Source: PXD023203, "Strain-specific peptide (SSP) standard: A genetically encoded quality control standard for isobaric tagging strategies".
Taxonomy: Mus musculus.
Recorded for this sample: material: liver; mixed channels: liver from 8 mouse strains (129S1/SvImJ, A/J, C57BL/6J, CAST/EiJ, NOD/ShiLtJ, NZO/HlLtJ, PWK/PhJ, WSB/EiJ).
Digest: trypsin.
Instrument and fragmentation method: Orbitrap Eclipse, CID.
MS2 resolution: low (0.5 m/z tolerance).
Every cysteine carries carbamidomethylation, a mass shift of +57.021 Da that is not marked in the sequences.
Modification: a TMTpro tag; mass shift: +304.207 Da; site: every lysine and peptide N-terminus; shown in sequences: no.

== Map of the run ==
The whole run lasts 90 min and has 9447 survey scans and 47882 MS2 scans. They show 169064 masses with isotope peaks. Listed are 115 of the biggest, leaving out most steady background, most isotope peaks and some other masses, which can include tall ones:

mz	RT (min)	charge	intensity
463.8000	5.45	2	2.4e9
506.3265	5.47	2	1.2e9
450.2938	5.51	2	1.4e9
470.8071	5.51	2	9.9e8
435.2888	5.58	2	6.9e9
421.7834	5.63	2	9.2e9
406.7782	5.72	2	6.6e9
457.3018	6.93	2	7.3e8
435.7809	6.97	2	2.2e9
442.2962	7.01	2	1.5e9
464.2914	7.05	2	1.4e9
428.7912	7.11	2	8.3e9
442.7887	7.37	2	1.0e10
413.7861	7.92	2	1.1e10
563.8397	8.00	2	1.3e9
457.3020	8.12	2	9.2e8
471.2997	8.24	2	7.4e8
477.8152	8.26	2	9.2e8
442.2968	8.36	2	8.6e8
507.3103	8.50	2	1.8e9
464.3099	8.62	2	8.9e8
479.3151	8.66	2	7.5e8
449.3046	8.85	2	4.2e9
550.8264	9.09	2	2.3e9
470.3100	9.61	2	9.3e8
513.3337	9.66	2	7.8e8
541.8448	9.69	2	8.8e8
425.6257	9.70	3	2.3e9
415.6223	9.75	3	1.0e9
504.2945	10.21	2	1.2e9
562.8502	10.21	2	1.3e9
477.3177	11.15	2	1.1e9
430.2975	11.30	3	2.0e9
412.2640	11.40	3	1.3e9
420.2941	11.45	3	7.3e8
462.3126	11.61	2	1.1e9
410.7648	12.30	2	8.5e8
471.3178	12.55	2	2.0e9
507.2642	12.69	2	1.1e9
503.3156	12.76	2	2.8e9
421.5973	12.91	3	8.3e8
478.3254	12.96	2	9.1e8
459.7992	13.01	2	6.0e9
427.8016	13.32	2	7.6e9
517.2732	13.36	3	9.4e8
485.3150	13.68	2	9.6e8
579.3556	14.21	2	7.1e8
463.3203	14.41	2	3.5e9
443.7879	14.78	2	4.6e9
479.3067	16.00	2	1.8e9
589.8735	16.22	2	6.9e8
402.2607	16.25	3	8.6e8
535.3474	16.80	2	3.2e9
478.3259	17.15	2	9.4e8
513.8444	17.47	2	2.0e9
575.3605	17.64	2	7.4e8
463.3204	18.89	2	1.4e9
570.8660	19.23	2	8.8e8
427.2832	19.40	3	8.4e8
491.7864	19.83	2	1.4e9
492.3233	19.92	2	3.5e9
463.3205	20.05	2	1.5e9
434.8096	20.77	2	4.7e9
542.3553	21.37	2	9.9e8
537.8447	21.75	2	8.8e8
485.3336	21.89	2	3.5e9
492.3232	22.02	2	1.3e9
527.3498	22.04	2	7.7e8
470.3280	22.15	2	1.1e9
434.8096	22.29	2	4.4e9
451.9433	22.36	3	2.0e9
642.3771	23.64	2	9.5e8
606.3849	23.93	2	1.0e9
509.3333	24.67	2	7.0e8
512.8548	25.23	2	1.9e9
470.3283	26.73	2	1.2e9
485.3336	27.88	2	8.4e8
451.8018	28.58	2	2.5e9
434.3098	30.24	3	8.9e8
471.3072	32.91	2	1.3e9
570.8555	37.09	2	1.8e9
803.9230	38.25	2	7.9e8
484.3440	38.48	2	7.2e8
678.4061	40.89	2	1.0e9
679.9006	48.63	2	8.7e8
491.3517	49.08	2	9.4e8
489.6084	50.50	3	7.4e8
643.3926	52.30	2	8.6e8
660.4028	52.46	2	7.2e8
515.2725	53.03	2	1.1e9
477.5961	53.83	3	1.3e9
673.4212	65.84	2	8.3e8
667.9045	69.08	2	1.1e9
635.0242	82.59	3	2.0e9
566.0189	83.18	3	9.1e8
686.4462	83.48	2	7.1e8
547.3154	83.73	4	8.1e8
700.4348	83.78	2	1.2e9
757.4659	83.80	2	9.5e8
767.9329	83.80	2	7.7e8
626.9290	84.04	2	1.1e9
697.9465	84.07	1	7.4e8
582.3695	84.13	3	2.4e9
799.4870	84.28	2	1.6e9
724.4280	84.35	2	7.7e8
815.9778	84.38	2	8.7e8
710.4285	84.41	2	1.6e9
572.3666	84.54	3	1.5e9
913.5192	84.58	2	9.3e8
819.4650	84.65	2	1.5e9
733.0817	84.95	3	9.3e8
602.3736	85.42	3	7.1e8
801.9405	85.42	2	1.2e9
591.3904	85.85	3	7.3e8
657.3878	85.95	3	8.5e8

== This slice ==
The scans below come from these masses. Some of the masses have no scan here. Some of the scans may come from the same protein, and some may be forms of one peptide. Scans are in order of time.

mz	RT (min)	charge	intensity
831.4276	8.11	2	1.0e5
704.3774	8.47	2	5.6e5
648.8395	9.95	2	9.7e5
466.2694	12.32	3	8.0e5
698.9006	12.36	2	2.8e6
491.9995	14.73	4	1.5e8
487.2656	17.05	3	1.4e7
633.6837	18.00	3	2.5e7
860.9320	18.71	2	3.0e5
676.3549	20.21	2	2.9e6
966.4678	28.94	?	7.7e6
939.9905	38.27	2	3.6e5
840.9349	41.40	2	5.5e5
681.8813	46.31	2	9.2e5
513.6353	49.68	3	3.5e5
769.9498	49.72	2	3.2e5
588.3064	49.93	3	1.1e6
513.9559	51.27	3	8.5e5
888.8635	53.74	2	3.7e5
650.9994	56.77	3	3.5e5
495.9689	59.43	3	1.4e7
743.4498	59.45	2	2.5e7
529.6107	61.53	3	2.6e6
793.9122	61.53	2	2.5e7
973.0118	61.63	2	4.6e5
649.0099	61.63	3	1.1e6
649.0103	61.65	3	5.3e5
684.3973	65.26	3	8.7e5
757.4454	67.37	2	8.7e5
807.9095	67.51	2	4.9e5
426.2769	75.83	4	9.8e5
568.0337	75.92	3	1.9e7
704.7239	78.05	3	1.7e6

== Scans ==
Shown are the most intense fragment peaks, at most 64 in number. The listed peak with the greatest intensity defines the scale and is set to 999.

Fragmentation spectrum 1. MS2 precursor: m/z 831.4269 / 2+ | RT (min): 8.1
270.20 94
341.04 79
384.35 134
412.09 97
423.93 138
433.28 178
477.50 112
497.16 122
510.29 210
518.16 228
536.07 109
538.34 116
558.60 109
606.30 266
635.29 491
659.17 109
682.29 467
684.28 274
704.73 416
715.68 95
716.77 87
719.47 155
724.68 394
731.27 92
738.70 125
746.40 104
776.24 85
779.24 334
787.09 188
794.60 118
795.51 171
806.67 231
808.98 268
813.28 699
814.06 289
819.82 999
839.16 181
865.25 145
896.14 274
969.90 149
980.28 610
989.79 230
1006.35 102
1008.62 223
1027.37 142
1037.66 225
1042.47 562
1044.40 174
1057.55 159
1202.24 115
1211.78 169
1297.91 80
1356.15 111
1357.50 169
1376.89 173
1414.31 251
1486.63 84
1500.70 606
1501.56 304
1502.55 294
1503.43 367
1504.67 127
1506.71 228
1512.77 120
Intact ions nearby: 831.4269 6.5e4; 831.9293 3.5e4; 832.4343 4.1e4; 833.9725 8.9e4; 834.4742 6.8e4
Annotation: 538.34 -> y2, 682.29 -> y4, 1027.37 -> y7, 635.29 -> b3, 865.25 -> b5, 980.28 -> b6, 719.47 -> b4-NH3, 433.28 -> b1 or y1-H2O
Hits:
#1 QSDTEDGSSK	0.98
Protein: Protein phosphatase 1 regulatory subunit 12A (Ppp1r12a, Q9DBR7)

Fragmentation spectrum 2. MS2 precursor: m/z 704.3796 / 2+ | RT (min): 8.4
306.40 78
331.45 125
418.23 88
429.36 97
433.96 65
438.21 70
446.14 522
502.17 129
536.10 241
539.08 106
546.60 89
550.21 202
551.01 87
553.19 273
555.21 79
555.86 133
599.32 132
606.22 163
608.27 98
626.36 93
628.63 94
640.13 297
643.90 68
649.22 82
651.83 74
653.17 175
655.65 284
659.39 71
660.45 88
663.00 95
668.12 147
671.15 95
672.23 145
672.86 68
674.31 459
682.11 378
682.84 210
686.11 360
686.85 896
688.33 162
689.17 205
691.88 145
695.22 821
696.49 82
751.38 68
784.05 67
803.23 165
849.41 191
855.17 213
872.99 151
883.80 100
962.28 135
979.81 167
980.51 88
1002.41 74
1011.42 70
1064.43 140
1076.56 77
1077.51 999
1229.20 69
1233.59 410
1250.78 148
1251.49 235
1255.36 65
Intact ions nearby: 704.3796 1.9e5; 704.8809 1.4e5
Annotation: 446.14 -> y3, 1002.41 -> y8, 606.22 -> b3, 849.41 -> b5, 1077.51 -> b7, 1233.59 -> b8, 695.22 -> parent-H2O^2
Hits:
#1 TAEENLDRR	0.95
Protein: Glycerol-3-phosphate dehydrogenase, mitochondrial (Gpd2, Q64521)

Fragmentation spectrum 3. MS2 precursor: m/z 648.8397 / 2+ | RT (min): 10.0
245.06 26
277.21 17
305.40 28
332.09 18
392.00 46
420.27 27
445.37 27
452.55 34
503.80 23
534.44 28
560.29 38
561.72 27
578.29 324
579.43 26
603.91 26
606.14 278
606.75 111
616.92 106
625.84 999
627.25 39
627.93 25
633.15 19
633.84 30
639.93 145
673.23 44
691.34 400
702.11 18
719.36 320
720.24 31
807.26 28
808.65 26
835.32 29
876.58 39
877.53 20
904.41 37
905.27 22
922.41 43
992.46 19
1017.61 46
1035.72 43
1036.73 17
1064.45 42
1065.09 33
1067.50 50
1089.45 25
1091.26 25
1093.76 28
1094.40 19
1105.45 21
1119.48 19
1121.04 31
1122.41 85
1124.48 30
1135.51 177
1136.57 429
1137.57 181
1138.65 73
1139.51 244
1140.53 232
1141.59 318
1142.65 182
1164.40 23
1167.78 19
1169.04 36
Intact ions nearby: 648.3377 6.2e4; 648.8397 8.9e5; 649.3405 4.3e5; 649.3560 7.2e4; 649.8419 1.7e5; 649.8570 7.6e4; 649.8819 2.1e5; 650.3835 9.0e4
Annotation: none made
Hits: unidentified

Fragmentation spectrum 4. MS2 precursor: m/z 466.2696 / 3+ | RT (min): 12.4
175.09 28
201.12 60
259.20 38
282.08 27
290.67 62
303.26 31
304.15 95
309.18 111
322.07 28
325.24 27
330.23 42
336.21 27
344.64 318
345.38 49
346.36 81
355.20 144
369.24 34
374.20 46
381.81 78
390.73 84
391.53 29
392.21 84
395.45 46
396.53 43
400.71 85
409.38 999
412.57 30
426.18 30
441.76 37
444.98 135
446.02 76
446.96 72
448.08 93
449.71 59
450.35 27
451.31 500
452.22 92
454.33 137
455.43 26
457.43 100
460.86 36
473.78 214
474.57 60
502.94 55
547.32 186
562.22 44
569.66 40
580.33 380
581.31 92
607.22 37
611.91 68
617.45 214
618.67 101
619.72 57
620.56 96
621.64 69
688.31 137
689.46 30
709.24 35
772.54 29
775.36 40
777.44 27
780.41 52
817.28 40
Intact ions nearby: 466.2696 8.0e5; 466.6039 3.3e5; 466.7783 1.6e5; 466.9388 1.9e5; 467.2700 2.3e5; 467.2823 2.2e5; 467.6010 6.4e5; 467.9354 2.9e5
Annotation: 451.31 -> y1, 580.33 -> y2, 355.20 -> y3^2, 780.41 -> y4, 390.73 -> y4^2, 392.21 -> b1, 617.45 -> b3, 309.18 -> b3^2, 688.31 -> b4, 344.64 -> b4^2, 409.38 -> b5^2, 473.78 -> b6^2, 452.22 -> y1 13C, 581.31 -> y2 13C, 689.46 -> b4 13C
Hits:
#1 SPQAEEK	0.95
Protein: DnaJ homolog subfamily B member 4 (Dnajb4, Q9D832)

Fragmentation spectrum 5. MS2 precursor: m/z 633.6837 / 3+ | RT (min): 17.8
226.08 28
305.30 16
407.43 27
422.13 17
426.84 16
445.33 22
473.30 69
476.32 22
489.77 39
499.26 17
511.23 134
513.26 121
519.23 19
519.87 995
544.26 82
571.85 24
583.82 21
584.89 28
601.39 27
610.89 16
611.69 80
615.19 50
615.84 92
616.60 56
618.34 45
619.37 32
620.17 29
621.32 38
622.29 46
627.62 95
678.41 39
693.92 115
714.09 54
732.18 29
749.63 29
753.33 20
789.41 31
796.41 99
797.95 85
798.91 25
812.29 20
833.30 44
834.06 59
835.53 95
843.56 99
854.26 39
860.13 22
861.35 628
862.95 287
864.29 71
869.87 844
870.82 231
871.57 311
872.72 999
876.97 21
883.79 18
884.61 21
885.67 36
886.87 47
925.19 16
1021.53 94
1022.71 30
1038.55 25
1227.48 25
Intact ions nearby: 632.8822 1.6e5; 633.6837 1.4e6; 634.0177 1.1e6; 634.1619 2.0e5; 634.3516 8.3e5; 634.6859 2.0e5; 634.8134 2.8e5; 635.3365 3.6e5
Annotation: 513.26 -> y5, 407.43 -> y8^2, 1038.55 -> y10, 519.87 -> y10^2, 678.41 -> y13^2, 714.09 -> y14^2, 749.63 -> y15^2, 473.30 -> b2, 544.26 -> b3, 732.18 -> b5, 861.35 -> b6, 615.84 -> b10^2, 693.92 -> b11^2, 862.95 -> b15^2, 796.41 -> y8-NH3, 1021.53 -> y10-NH3, 843.56 -> b6-H2O, 445.33 -> a2, 511.23 -> y10-NH3^2 or y10-H2O^2, 627.62 -> parent-H2O^3, 1022.71 -> y10-NH3 13C
Hits:
#1 PAASTEPQGSRPALGR	0.99
Protein: START domain-containing protein 10 (Stard10, Q9JMD3)

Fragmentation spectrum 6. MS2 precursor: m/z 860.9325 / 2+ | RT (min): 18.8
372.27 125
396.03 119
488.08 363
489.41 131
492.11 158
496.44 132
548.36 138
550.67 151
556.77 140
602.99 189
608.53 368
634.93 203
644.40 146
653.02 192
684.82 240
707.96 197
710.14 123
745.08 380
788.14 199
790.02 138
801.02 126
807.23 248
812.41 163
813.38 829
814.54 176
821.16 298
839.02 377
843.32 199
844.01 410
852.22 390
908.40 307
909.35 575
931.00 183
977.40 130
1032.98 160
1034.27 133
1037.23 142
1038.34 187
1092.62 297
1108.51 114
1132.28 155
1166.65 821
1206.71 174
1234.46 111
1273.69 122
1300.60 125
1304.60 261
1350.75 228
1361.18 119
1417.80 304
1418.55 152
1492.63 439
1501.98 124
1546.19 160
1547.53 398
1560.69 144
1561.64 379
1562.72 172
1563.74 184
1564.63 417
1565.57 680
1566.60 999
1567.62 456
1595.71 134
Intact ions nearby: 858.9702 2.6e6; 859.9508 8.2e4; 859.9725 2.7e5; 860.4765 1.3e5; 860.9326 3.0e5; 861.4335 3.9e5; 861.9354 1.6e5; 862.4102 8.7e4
Annotation: 488.08 -> y4, 745.08 -> y7, 908.40 -> y8, 1037.23 -> y9, 1108.51 -> y10, 813.38 -> b6, 1304.60 -> b11, 653.02 -> b11^2, 1417.80 -> b12, 852.22 -> parent-H2O^2, 814.54 -> b6 13C
Hits:
#1 GGHGAEYGAEALER	0.99
Protein: Hemoglobin subunit alpha (Hba, P01942) (or a close relative)

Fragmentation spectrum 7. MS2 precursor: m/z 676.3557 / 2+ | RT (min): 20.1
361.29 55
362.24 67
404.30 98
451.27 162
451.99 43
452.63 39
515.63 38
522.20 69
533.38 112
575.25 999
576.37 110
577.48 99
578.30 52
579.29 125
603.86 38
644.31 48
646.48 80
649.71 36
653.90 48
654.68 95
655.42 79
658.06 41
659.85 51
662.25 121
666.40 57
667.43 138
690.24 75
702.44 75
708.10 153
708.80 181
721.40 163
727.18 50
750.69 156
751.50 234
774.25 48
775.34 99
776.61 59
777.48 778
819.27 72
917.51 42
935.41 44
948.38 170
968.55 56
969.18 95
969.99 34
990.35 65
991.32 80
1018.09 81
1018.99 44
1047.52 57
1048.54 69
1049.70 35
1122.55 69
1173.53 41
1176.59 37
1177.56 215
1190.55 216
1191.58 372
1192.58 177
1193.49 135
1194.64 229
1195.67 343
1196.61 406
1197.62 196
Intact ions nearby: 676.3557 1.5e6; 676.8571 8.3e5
Annotation: 575.25 -> y5, 690.24 -> y6, 819.27 -> y7, 948.38 -> y8, 404.30 -> b1, 533.38 -> b2, 662.25 -> b3, 777.48 -> b4, 935.41 -> b6, 1048.54 -> b7, 1177.56 -> b8, 644.31 -> b3-H2O, 917.51 -> b6-H2O, 667.43 -> parent-H2O^2, 576.37 -> y5 13C, 1049.70 -> b7 13C
Hits:
#1 VEEDGTLER	0.99
Protein: Sodium- and chloride-dependent GABA transporter 2 (Slc6a13, P31649)

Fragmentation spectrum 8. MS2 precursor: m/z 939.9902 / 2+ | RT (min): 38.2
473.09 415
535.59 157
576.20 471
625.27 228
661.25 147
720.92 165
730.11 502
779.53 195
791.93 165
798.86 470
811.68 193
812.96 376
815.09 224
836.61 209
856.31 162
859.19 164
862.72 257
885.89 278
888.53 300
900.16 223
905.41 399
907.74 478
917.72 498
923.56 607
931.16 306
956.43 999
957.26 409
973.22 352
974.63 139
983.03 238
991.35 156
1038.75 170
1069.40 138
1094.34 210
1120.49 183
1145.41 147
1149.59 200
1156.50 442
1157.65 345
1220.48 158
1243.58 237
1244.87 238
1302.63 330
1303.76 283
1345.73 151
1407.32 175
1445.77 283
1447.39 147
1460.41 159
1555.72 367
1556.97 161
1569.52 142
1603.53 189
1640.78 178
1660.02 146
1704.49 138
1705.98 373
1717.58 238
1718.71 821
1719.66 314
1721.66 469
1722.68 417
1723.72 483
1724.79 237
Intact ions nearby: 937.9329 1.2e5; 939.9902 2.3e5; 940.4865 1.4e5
Annotation: 473.09 -> y4, 730.11 -> y7, 859.19 -> y8, 956.43 -> y9, 1069.40 -> y10, 1156.50 -> y11, 1243.58 -> y12, 923.56 -> b6, 1149.59 -> b8, 1220.48 -> b9, 905.41 -> b6-H2O, 1445.77 -> y14 or b12-H2O, 931.16 -> parent-H2O^2, 957.26 -> y9 13C, 1157.65 -> y11 13C
Hits:
#1 ETTSSIPEAGEGQIR	0.99
Protein: Iron-sulfur cluster assembly 2 homolog, mitochondrial (Isca2, Q9DCB8)

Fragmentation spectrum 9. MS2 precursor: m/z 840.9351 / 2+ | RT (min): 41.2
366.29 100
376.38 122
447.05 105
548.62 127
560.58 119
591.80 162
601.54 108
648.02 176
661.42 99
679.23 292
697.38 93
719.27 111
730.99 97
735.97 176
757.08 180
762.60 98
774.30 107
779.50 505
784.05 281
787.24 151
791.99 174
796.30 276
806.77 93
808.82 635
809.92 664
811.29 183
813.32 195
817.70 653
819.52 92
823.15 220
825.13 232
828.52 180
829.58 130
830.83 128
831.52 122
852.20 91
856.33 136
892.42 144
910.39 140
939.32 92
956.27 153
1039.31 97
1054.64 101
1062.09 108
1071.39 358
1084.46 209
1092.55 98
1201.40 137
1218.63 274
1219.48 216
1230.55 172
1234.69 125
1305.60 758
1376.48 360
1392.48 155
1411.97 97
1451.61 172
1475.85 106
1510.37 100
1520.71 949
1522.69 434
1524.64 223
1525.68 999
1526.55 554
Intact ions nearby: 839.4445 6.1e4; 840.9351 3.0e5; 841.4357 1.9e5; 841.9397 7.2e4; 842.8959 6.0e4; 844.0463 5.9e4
Annotation: 447.05 -> y4, 828.52 -> y8, 956.27 -> y9, 1071.39 -> y10, 1218.63 -> y11, 1305.60 -> y12, 376.38 -> b1, 910.39 -> b6, 1234.69 -> b9, 892.42 -> b6-H2O, 697.38 -> a4, 1219.48 -> y11 13C
Hits:
#1 ASFS[Formyl]QGPINSANR	0.75
Protein: Acyl-protein thioesterase 1 (Lypla1, P97823), if the peptide is right

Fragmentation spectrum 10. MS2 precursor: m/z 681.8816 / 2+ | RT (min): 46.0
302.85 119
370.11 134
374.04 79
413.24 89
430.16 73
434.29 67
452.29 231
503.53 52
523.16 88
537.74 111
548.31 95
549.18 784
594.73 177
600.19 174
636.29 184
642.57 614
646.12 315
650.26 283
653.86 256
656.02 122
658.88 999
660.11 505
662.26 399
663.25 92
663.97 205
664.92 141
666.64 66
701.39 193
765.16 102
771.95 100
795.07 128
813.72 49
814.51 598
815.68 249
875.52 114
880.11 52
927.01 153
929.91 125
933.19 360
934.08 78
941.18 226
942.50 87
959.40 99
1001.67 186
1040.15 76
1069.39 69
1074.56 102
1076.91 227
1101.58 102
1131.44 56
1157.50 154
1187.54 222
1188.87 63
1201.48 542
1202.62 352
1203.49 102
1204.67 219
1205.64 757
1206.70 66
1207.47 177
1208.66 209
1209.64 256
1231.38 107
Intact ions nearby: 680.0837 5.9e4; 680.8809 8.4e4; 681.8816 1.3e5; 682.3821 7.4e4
Annotation: 430.16 -> y4, 600.19 -> y6, 701.39 -> y7, 814.51 -> y8, 434.29 -> b1, 549.18 -> b2, 662.26 -> b3, 933.19 -> b6, 1101.58 -> b8, 663.25 -> b3 13C, 815.68 -> y8 13C, 934.08 -> b6 13C
Hits:
#1 T[Formyl]DLTAVPASR	0.90
Protein: Isovaleryl-CoA dehydrogenase, mitochondrial (Ivd, Q9JHI5)

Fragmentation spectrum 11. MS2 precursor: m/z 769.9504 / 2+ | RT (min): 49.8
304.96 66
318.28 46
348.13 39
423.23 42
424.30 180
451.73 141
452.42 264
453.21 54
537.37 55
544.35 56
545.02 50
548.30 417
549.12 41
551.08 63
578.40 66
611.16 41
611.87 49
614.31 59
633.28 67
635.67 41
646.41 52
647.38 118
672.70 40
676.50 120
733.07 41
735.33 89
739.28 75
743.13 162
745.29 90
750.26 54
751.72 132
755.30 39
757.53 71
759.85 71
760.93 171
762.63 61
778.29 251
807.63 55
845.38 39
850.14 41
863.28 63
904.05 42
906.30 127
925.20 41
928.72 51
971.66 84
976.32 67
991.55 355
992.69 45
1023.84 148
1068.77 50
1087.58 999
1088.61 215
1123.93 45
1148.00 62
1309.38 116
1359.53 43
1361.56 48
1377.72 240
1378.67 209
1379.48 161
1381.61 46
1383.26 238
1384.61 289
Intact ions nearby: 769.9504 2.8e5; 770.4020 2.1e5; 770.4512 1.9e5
Annotation: 548.30 -> y2, 647.38 -> y3, 676.50 -> b3, 991.55 -> b6, 845.38 -> y5-H2O, 1087.58 -> y7-H2O, 745.29 -> b4-H2O, 760.93 -> parent-H2O^2, 549.12 -> y2 13C, 992.69 -> b6 13C
Hits:
#1 EEISEVPK	0.95
Protein: SWI/SNF complex subunit SMARCC2 (Smarcc2, Q6PDG5)

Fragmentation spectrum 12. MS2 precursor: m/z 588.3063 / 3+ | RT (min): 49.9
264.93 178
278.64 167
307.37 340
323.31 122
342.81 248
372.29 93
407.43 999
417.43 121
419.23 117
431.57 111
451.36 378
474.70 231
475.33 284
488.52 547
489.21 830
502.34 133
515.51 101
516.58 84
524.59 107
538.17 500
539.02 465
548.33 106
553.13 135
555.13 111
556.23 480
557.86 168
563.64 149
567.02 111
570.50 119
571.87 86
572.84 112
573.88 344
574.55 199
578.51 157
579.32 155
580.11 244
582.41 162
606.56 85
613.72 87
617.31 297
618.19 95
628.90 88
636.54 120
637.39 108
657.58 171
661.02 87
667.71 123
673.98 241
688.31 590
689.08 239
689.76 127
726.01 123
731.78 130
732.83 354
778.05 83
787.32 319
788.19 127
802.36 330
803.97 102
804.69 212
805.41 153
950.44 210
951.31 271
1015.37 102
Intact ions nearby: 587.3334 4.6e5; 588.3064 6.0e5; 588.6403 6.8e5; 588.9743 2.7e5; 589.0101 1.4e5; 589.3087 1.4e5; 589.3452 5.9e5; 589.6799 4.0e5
Annotation: 617.31 -> y5, 688.31 -> y6, 787.32 -> y7, 950.44 -> y8, 419.23 -> b2, 556.23 -> b3, 278.64 -> b3^2, 307.37 -> b4^2, 342.81 -> b5^2, 407.43 -> b6^2, 489.21 -> b7^2, 538.17 -> b8^2, 573.88 -> b9^2, 673.98 -> b11^2, 582.41 -> parent-H2O^3, 618.19 -> y5 13C, 788.19 -> y7 13C
Hits:
#1 GGHGAEYVAEALER	0.99
Protein: a variant or close relative of Hemoglobin subunit alpha (Hba, P01942)

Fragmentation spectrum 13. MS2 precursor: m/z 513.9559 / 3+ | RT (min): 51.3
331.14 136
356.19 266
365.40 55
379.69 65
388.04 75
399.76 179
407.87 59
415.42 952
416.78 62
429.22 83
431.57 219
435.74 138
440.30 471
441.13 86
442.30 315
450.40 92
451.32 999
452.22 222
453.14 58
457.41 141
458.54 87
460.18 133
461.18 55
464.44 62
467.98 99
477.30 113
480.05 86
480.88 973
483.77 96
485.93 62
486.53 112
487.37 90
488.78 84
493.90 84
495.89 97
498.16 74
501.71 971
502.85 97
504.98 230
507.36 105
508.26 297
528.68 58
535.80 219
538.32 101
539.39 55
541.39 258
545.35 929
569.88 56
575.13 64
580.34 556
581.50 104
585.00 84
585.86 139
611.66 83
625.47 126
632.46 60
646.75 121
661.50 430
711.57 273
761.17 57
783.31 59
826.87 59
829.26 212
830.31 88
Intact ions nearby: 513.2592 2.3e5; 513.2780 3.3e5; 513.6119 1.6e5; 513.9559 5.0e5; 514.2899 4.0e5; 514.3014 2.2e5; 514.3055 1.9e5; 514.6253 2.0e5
Annotation: 451.32 -> y1, 580.34 -> y2, 711.57 -> y3, 440.30 -> y5^2, 569.88 -> y7^2, 661.50 -> b3, 379.69 -> b4^2, 415.42 -> b5^2, 480.88 -> b6^2, 545.35 -> b7^2, 508.26 -> parent-H2O^3, 452.22 -> y1 13C, 581.50 -> y2 13C
Hits:
#1 PVCPAMEK	0.99
Protein: Sodium- and chloride-dependent GABA transporter 2 (Slc6a13, P31649)

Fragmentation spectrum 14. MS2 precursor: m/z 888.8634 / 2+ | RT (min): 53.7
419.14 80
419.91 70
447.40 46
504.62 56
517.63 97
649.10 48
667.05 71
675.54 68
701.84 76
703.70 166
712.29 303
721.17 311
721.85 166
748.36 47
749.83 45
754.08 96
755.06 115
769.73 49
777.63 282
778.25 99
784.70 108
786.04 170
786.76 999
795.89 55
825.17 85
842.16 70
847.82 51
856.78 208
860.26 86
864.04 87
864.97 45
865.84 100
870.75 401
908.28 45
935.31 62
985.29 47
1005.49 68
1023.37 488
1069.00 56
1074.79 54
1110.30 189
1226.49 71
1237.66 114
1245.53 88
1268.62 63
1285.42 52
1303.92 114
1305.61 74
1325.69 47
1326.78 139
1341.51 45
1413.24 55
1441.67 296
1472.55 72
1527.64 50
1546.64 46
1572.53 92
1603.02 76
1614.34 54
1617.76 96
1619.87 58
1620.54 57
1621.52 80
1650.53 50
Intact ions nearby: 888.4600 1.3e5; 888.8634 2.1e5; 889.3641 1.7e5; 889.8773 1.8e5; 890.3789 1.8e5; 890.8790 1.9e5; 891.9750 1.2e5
Annotation: 667.05 -> y5, 754.08 -> y6, 825.17 -> y7, 419.14 -> b1, 1023.37 -> b7, 1441.67 -> b11, 1572.53 -> b12, 935.31 -> b6-NH3, 1005.49 -> b7-H2O, 1110.30 -> b8 or y10-H2O
Hits:
#1 NDDTDSASTDDMW	0.99
Protein: Protein phosphatase 1A (Ppm1a, P49443)

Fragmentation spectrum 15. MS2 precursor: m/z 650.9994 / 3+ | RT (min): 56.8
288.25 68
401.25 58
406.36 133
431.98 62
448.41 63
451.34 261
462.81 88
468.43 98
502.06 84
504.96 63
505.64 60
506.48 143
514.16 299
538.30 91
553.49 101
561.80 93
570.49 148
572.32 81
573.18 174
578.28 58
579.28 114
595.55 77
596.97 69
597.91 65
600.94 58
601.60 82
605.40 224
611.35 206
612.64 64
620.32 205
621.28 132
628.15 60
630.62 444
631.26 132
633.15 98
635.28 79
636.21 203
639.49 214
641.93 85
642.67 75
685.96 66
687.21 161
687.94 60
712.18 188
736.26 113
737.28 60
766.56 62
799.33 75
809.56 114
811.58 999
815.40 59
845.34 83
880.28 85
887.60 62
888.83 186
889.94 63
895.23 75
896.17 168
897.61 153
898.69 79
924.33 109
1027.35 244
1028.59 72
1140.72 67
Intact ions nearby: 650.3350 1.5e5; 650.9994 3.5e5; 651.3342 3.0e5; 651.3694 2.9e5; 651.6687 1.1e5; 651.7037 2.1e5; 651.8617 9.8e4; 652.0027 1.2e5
Annotation: 288.25 -> y2, 401.25 -> y3, 538.30 -> y4, 811.58 -> y7, 406.36 -> y7^2, 924.33 -> y8, 462.81 -> y8^2, 620.32 -> y11^2, 712.18 -> b3, 799.33 -> b4, 1027.35 -> b6, 888.83 -> b13^2, 635.28 -> y5-H2O, 636.21 -> y5-NH3, 736.26 -> y6-H2O, 611.35 -> y11-H2O^2, 579.28 -> b2-H2O, 895.23 -> b5-H2O, 561.80 -> b7-H2O^2
Hits:
#1 YEDSNNLGTS[Formyl]HLLR	0.80
#2 YEDSNNLGT[Formyl]SHLLR	0.10
The doubt is over which residue is modified.
Protein: Cytochrome b-c1 complex subunit 2, mitochondrial (Uqcrc2, Q9DB77)

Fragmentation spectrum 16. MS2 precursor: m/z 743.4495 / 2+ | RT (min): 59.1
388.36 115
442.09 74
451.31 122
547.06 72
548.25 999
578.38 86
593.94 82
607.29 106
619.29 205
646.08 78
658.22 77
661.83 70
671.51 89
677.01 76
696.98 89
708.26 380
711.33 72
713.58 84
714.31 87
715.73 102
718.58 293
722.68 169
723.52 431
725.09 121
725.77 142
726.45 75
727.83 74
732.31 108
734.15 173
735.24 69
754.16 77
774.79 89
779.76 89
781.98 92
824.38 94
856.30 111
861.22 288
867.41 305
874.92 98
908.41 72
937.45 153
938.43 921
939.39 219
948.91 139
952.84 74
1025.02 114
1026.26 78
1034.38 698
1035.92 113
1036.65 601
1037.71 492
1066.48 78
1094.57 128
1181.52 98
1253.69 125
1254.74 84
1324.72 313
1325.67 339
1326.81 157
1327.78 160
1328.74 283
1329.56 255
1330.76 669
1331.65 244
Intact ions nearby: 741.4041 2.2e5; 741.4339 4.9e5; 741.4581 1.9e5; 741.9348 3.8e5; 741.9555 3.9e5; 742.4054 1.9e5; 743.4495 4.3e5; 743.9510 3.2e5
Annotation: 451.31 -> y1, 548.25 -> y2, 619.29 -> y3, 732.31 -> y4, 1094.57 -> y7, 607.29 -> b3, 754.16 -> b4, 867.41 -> b5, 938.43 -> b6, 726.45 -> a4, 939.39 -> b6 13C
Hits:
#1 SSQFLAPK	0.95
Protein: START domain-containing protein 10 (Stard10, Q9JMD3)

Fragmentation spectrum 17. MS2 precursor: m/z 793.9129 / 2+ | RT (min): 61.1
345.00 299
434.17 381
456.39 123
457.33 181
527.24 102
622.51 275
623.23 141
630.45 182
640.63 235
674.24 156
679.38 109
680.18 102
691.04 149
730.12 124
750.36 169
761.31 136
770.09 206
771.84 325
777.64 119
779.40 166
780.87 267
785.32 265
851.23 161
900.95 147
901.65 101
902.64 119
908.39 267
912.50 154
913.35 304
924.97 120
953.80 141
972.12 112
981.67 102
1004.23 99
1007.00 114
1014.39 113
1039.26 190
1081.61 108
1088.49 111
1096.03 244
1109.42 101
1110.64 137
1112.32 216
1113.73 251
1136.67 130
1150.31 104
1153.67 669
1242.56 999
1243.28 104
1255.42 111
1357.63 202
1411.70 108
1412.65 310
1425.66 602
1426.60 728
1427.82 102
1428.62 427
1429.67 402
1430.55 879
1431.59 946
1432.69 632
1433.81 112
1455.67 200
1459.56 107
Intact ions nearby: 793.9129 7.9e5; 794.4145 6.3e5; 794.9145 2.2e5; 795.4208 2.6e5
Annotation: 674.24 -> y6, 908.39 -> y8, 1153.67 -> y10, 434.17 -> b1, 679.38 -> b3, 750.36 -> b4, 913.35 -> b5, 1014.39 -> b6, 1242.56 -> b8, 1412.65 -> b10
Hits:
#1 ENMAYTVEGIR	0.99
Protein: Cytochrome b-c1 complex subunit 2, mitochondrial (Uqcrc2, Q9DB77)

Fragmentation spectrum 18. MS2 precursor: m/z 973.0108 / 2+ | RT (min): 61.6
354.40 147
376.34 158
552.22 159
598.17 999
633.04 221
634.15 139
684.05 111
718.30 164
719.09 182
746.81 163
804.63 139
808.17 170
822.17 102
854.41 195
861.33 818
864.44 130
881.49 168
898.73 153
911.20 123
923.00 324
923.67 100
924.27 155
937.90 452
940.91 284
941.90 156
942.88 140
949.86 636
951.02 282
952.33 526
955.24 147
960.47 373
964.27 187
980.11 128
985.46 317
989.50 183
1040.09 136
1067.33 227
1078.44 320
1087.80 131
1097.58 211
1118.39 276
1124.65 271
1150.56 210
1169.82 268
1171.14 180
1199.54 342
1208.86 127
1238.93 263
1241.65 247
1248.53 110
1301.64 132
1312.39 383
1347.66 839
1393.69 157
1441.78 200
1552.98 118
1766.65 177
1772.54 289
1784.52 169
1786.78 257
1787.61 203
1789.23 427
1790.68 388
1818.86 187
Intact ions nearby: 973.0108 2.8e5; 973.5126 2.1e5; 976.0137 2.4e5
Annotation: 598.17 -> y2, 1199.54 -> y7, 1312.39 -> y8, 1441.78 -> y9, 376.34 -> b1, 633.04 -> b3, 861.33 -> b5, 989.50 -> b6, 1118.39 -> b7, 1347.66 -> b9, 1067.33 -> y6-NH3, 718.30 -> a4
Hits:
#1 AQEIDQT[Formyl]NDFK	0.90
Protein: Isovaleryl-CoA dehydrogenase, mitochondrial (Ivd, Q9JHI5)

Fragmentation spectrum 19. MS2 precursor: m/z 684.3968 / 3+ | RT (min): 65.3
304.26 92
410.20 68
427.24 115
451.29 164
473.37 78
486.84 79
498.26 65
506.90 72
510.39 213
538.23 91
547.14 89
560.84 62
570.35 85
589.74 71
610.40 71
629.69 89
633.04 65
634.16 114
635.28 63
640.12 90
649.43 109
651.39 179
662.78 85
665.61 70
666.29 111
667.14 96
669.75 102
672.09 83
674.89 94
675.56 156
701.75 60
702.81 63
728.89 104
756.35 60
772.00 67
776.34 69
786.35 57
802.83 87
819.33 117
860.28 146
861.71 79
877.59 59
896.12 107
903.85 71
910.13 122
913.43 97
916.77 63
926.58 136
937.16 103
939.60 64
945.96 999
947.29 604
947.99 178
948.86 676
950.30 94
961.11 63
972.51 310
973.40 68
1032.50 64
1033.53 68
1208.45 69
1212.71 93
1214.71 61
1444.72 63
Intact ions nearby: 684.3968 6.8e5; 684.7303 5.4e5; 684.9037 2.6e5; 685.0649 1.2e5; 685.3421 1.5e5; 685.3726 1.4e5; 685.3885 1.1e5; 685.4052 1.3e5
Annotation: 451.29 -> y1, 304.26 -> y2^2, 819.33 -> y4, 410.20 -> y4^2, 510.39 -> y6^2, 547.14 -> b3, 1032.50 -> b8, 665.61 -> b11^2, 1444.72 -> b12, 786.35 -> b6-H2O, 1214.71 -> b10-H2O
Hits:
#1 NGALGSVESLPDRK	0.90
Protein: Selenocysteine lyase (Scly, Q9JLI6)

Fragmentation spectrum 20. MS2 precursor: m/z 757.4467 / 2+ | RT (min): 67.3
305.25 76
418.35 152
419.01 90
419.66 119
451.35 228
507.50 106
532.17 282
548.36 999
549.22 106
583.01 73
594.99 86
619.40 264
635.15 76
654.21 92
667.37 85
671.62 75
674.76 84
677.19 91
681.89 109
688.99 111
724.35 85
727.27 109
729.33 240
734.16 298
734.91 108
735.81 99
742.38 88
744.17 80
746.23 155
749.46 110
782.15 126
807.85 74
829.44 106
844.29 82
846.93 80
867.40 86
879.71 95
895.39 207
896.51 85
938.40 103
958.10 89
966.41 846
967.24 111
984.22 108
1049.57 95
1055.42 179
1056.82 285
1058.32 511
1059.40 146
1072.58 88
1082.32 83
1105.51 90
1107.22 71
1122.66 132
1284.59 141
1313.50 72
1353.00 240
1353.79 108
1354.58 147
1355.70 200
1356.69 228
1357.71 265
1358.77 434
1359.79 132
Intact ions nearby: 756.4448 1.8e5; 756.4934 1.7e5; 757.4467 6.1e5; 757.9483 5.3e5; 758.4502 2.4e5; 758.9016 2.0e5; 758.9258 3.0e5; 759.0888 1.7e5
Against scan 16, the neutral mass is about 27.99 Da heavier. Recurring here: scan 16's y1, y2 and y3. Shifted by that mass: that scan's b3 to 635.15, b5 to 895.39, b6 to 966.41, y7 to 1122.66.
Annotation: 451.35 -> y1, 548.36 -> y2, 619.40 -> y3, 1122.66 -> y7, 635.15 -> b3, 895.39 -> b5, 966.41 -> b6, 549.22 -> y2 13C, 896.51 -> b5 13C, 967.24 -> b6 13C
Hits:
#1 SS[Formyl]QFLAPK	0.80
#2 S[Formyl]SQFLAPK	0.05
The doubt is over which residue is modified.
Protein: START domain-containing protein 10 (Stard10, Q9JMD3)

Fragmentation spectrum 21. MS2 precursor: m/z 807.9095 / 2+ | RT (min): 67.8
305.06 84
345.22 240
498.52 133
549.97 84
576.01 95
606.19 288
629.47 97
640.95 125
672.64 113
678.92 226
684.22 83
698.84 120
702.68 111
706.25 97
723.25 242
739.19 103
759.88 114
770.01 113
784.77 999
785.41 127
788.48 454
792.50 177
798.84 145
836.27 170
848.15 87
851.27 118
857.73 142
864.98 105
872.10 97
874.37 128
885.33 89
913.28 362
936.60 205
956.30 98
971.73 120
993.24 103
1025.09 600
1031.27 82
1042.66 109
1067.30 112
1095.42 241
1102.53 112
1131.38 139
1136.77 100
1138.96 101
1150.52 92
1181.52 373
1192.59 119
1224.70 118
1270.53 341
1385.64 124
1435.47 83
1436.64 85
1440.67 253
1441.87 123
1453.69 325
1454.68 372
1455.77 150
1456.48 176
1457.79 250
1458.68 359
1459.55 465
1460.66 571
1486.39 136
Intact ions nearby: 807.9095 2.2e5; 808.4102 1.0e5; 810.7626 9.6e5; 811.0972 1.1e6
Against scan 17, the neutral mass is about 27.99 Da heavier. The peaks in common include scan 17's b5. Shifted by that mass: that scan's b8 to 1270.53, b10 to 1440.67, y10 to 1181.52.
Annotation: 345.22 -> y3, 1181.52 -> y10, 913.28 -> b5, 1270.53 -> b8, 1440.67 -> b10, 798.84 -> parent-H2O^2
Hits:
#1 ENMAYT[Formyl]VEGIR	0.90
Protein: Cytochrome b-c1 complex subunit 2, mitochondrial (Uqcrc2, Q9DB77)

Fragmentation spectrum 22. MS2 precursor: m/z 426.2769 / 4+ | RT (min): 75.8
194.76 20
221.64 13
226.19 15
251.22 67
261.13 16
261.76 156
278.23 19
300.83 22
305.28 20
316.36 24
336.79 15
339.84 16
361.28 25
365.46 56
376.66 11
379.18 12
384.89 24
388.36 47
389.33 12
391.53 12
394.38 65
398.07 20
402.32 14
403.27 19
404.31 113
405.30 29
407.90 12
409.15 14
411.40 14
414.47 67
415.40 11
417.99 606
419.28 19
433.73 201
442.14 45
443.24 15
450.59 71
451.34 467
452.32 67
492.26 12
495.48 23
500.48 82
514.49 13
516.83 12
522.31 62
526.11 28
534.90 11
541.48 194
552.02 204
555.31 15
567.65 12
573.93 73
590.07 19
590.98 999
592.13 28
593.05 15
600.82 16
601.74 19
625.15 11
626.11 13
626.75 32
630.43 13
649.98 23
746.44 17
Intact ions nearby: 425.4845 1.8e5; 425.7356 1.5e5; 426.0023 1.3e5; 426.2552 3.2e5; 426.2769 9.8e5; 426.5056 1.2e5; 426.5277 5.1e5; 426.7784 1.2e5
Annotation: 451.34 -> y1, 522.31 -> y2, 261.76 -> y2^2, 495.48 -> y6^2, 552.02 -> y7^2, 649.98 -> y9^2, 433.73 -> y9^3, 404.31 -> b1, 541.48 -> b7^2, 590.98 -> b8^2, 405.30 -> b1 13C, 452.32 -> y1 13C
Hits:
#1 VPVIRPDVAK	0.98
Protein: Propionyl-CoA carboxylase alpha chain, mitochondrial (Pcca, Q91ZA3)

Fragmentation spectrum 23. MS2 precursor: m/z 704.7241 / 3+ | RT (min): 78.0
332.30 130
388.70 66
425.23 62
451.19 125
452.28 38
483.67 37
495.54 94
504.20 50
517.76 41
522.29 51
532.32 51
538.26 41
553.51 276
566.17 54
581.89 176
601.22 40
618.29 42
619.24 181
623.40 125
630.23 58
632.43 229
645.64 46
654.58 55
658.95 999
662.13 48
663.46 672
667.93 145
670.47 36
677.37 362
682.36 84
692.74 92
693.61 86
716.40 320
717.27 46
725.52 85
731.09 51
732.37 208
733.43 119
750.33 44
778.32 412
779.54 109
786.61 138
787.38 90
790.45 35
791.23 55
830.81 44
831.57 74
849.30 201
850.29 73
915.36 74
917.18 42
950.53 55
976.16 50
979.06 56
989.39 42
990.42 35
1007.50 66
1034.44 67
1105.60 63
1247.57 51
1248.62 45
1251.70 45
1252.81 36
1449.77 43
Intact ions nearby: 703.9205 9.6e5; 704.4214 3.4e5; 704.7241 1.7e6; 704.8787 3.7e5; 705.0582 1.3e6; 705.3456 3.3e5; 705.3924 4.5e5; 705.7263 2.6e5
Annotation: 451.19 -> y1, 566.17 -> y2, 663.46 -> y3, 332.30 -> y3^2, 778.32 -> y4, 950.53 -> y6, 1007.50 -> y7, 504.20 -> y7^2, 682.36 -> y11^2, 750.33 -> b5, 1034.44 -> b8, 517.76 -> b8^2, 1105.60 -> b9, 553.51 -> b9^2, 581.89 -> b10^2, 667.93 -> b12^2, 1449.77 -> b13, 725.52 -> b13^2, 989.39 -> y7-H2O, 732.37 -> b5-H2O, 658.95 -> b12-H2O^2, 716.40 -> b13-H2O^2, 623.40 -> b11-H2O^2 or y10-H2O^2, 632.43 -> y10^2 or b11^2, 849.30 -> y5 or b6, 452.28 -> y1 13C, 733.43 -> b5-H2O 13C
Hits:
#1 GAGLFVGQAGTADPDK	0.99
Protein: Collagen alpha-1(XVIII) chain (Col18a1, P39061)

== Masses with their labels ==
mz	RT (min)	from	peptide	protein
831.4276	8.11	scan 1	QSDTEDGSSK	Ppp1r12a
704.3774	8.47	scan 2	TAEENLDRR	Gpd2
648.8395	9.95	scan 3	no label	-
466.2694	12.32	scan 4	SPQAEEK	Dnajb4
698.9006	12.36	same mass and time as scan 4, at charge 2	SPQAEEK	Dnajb4
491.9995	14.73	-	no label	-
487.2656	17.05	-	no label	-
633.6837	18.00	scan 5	PAASTEPQGSRPALGR	Stard10
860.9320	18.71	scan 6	GGHGAEYGAEALER	Hba (or a close relative)
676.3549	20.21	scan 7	VEEDGTLER	Slc6a13
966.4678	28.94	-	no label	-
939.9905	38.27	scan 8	ETTSSIPEAGEGQIR	Isca2
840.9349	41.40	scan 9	ASFS[Formyl]QGPINSANR (uncertain)	Lypla1, if the peptide is right
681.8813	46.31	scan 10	T[Formyl]DLTAVPASR	Ivd
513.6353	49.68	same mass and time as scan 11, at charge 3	EEISEVPK	Smarcc2
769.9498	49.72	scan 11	EEISEVPK	Smarcc2
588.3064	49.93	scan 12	GGHGAEYVAEALER	a variant or close relative of Hba
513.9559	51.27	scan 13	PVCPAMEK	Slc6a13
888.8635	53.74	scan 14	NDDTDSASTDDMW	Ppm1a
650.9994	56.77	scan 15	YEDSNNLGTS[Formyl]HLLR (site uncertain)	Uqcrc2
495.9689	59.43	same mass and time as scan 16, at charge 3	SSQFLAPK	Stard10
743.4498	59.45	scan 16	SSQFLAPK	Stard10
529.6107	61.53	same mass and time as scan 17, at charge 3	ENMAYTVEGIR	Uqcrc2
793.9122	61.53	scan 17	ENMAYTVEGIR	Uqcrc2
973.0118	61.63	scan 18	AQEIDQT[Formyl]NDFK	Ivd
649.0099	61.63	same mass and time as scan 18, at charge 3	AQEIDQT[Formyl]NDFK	Ivd
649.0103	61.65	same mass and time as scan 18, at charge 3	AQEIDQT[Formyl]NDFK	Ivd
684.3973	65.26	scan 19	NGALGSVESLPDRK	Scly
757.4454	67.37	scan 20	SS[Formyl]QFLAPK (site uncertain)	Stard10
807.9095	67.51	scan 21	ENMAYT[Formyl]VEGIR	Uqcrc2
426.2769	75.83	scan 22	VPVIRPDVAK	Pcca
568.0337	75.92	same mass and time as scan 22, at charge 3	VPVIRPDVAK	Pcca
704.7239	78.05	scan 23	GAGLFVGQAGTADPDK	Col18a1

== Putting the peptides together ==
- Scans 5, 16 and 20: 2 peptides of START domain-containing protein 10 (Stard10, Q9JMD3). These scans cover residues 4-19 and 203-210 of its 291 residues.
- Scans 6 and 12: 2 peptides of Hemoglobin subunit alpha (Hba, P01942) or of its close relatives.
- Scans 7 and 13: 2 peptides of Sodium- and chloride-dependent GABA transporter 2 (Slc6a13, P31649). These scans cover residues 16-32 of its 602 residues.
- Scans 10 and 18: 2 peptides of Isovaleryl-CoA dehydrogenase, mitochondrial (Ivd, Q9JHI5). These scans cover residues 66-76 and 212-221 of its 424 residues.
- Scans 15, 17 and 21: 2 peptides of Cytochrome b-c1 complex subunit 2, mitochondrial (Uqcrc2, Q9DB77). These scans cover residues 71-84 and 117-127 of its 453 residues.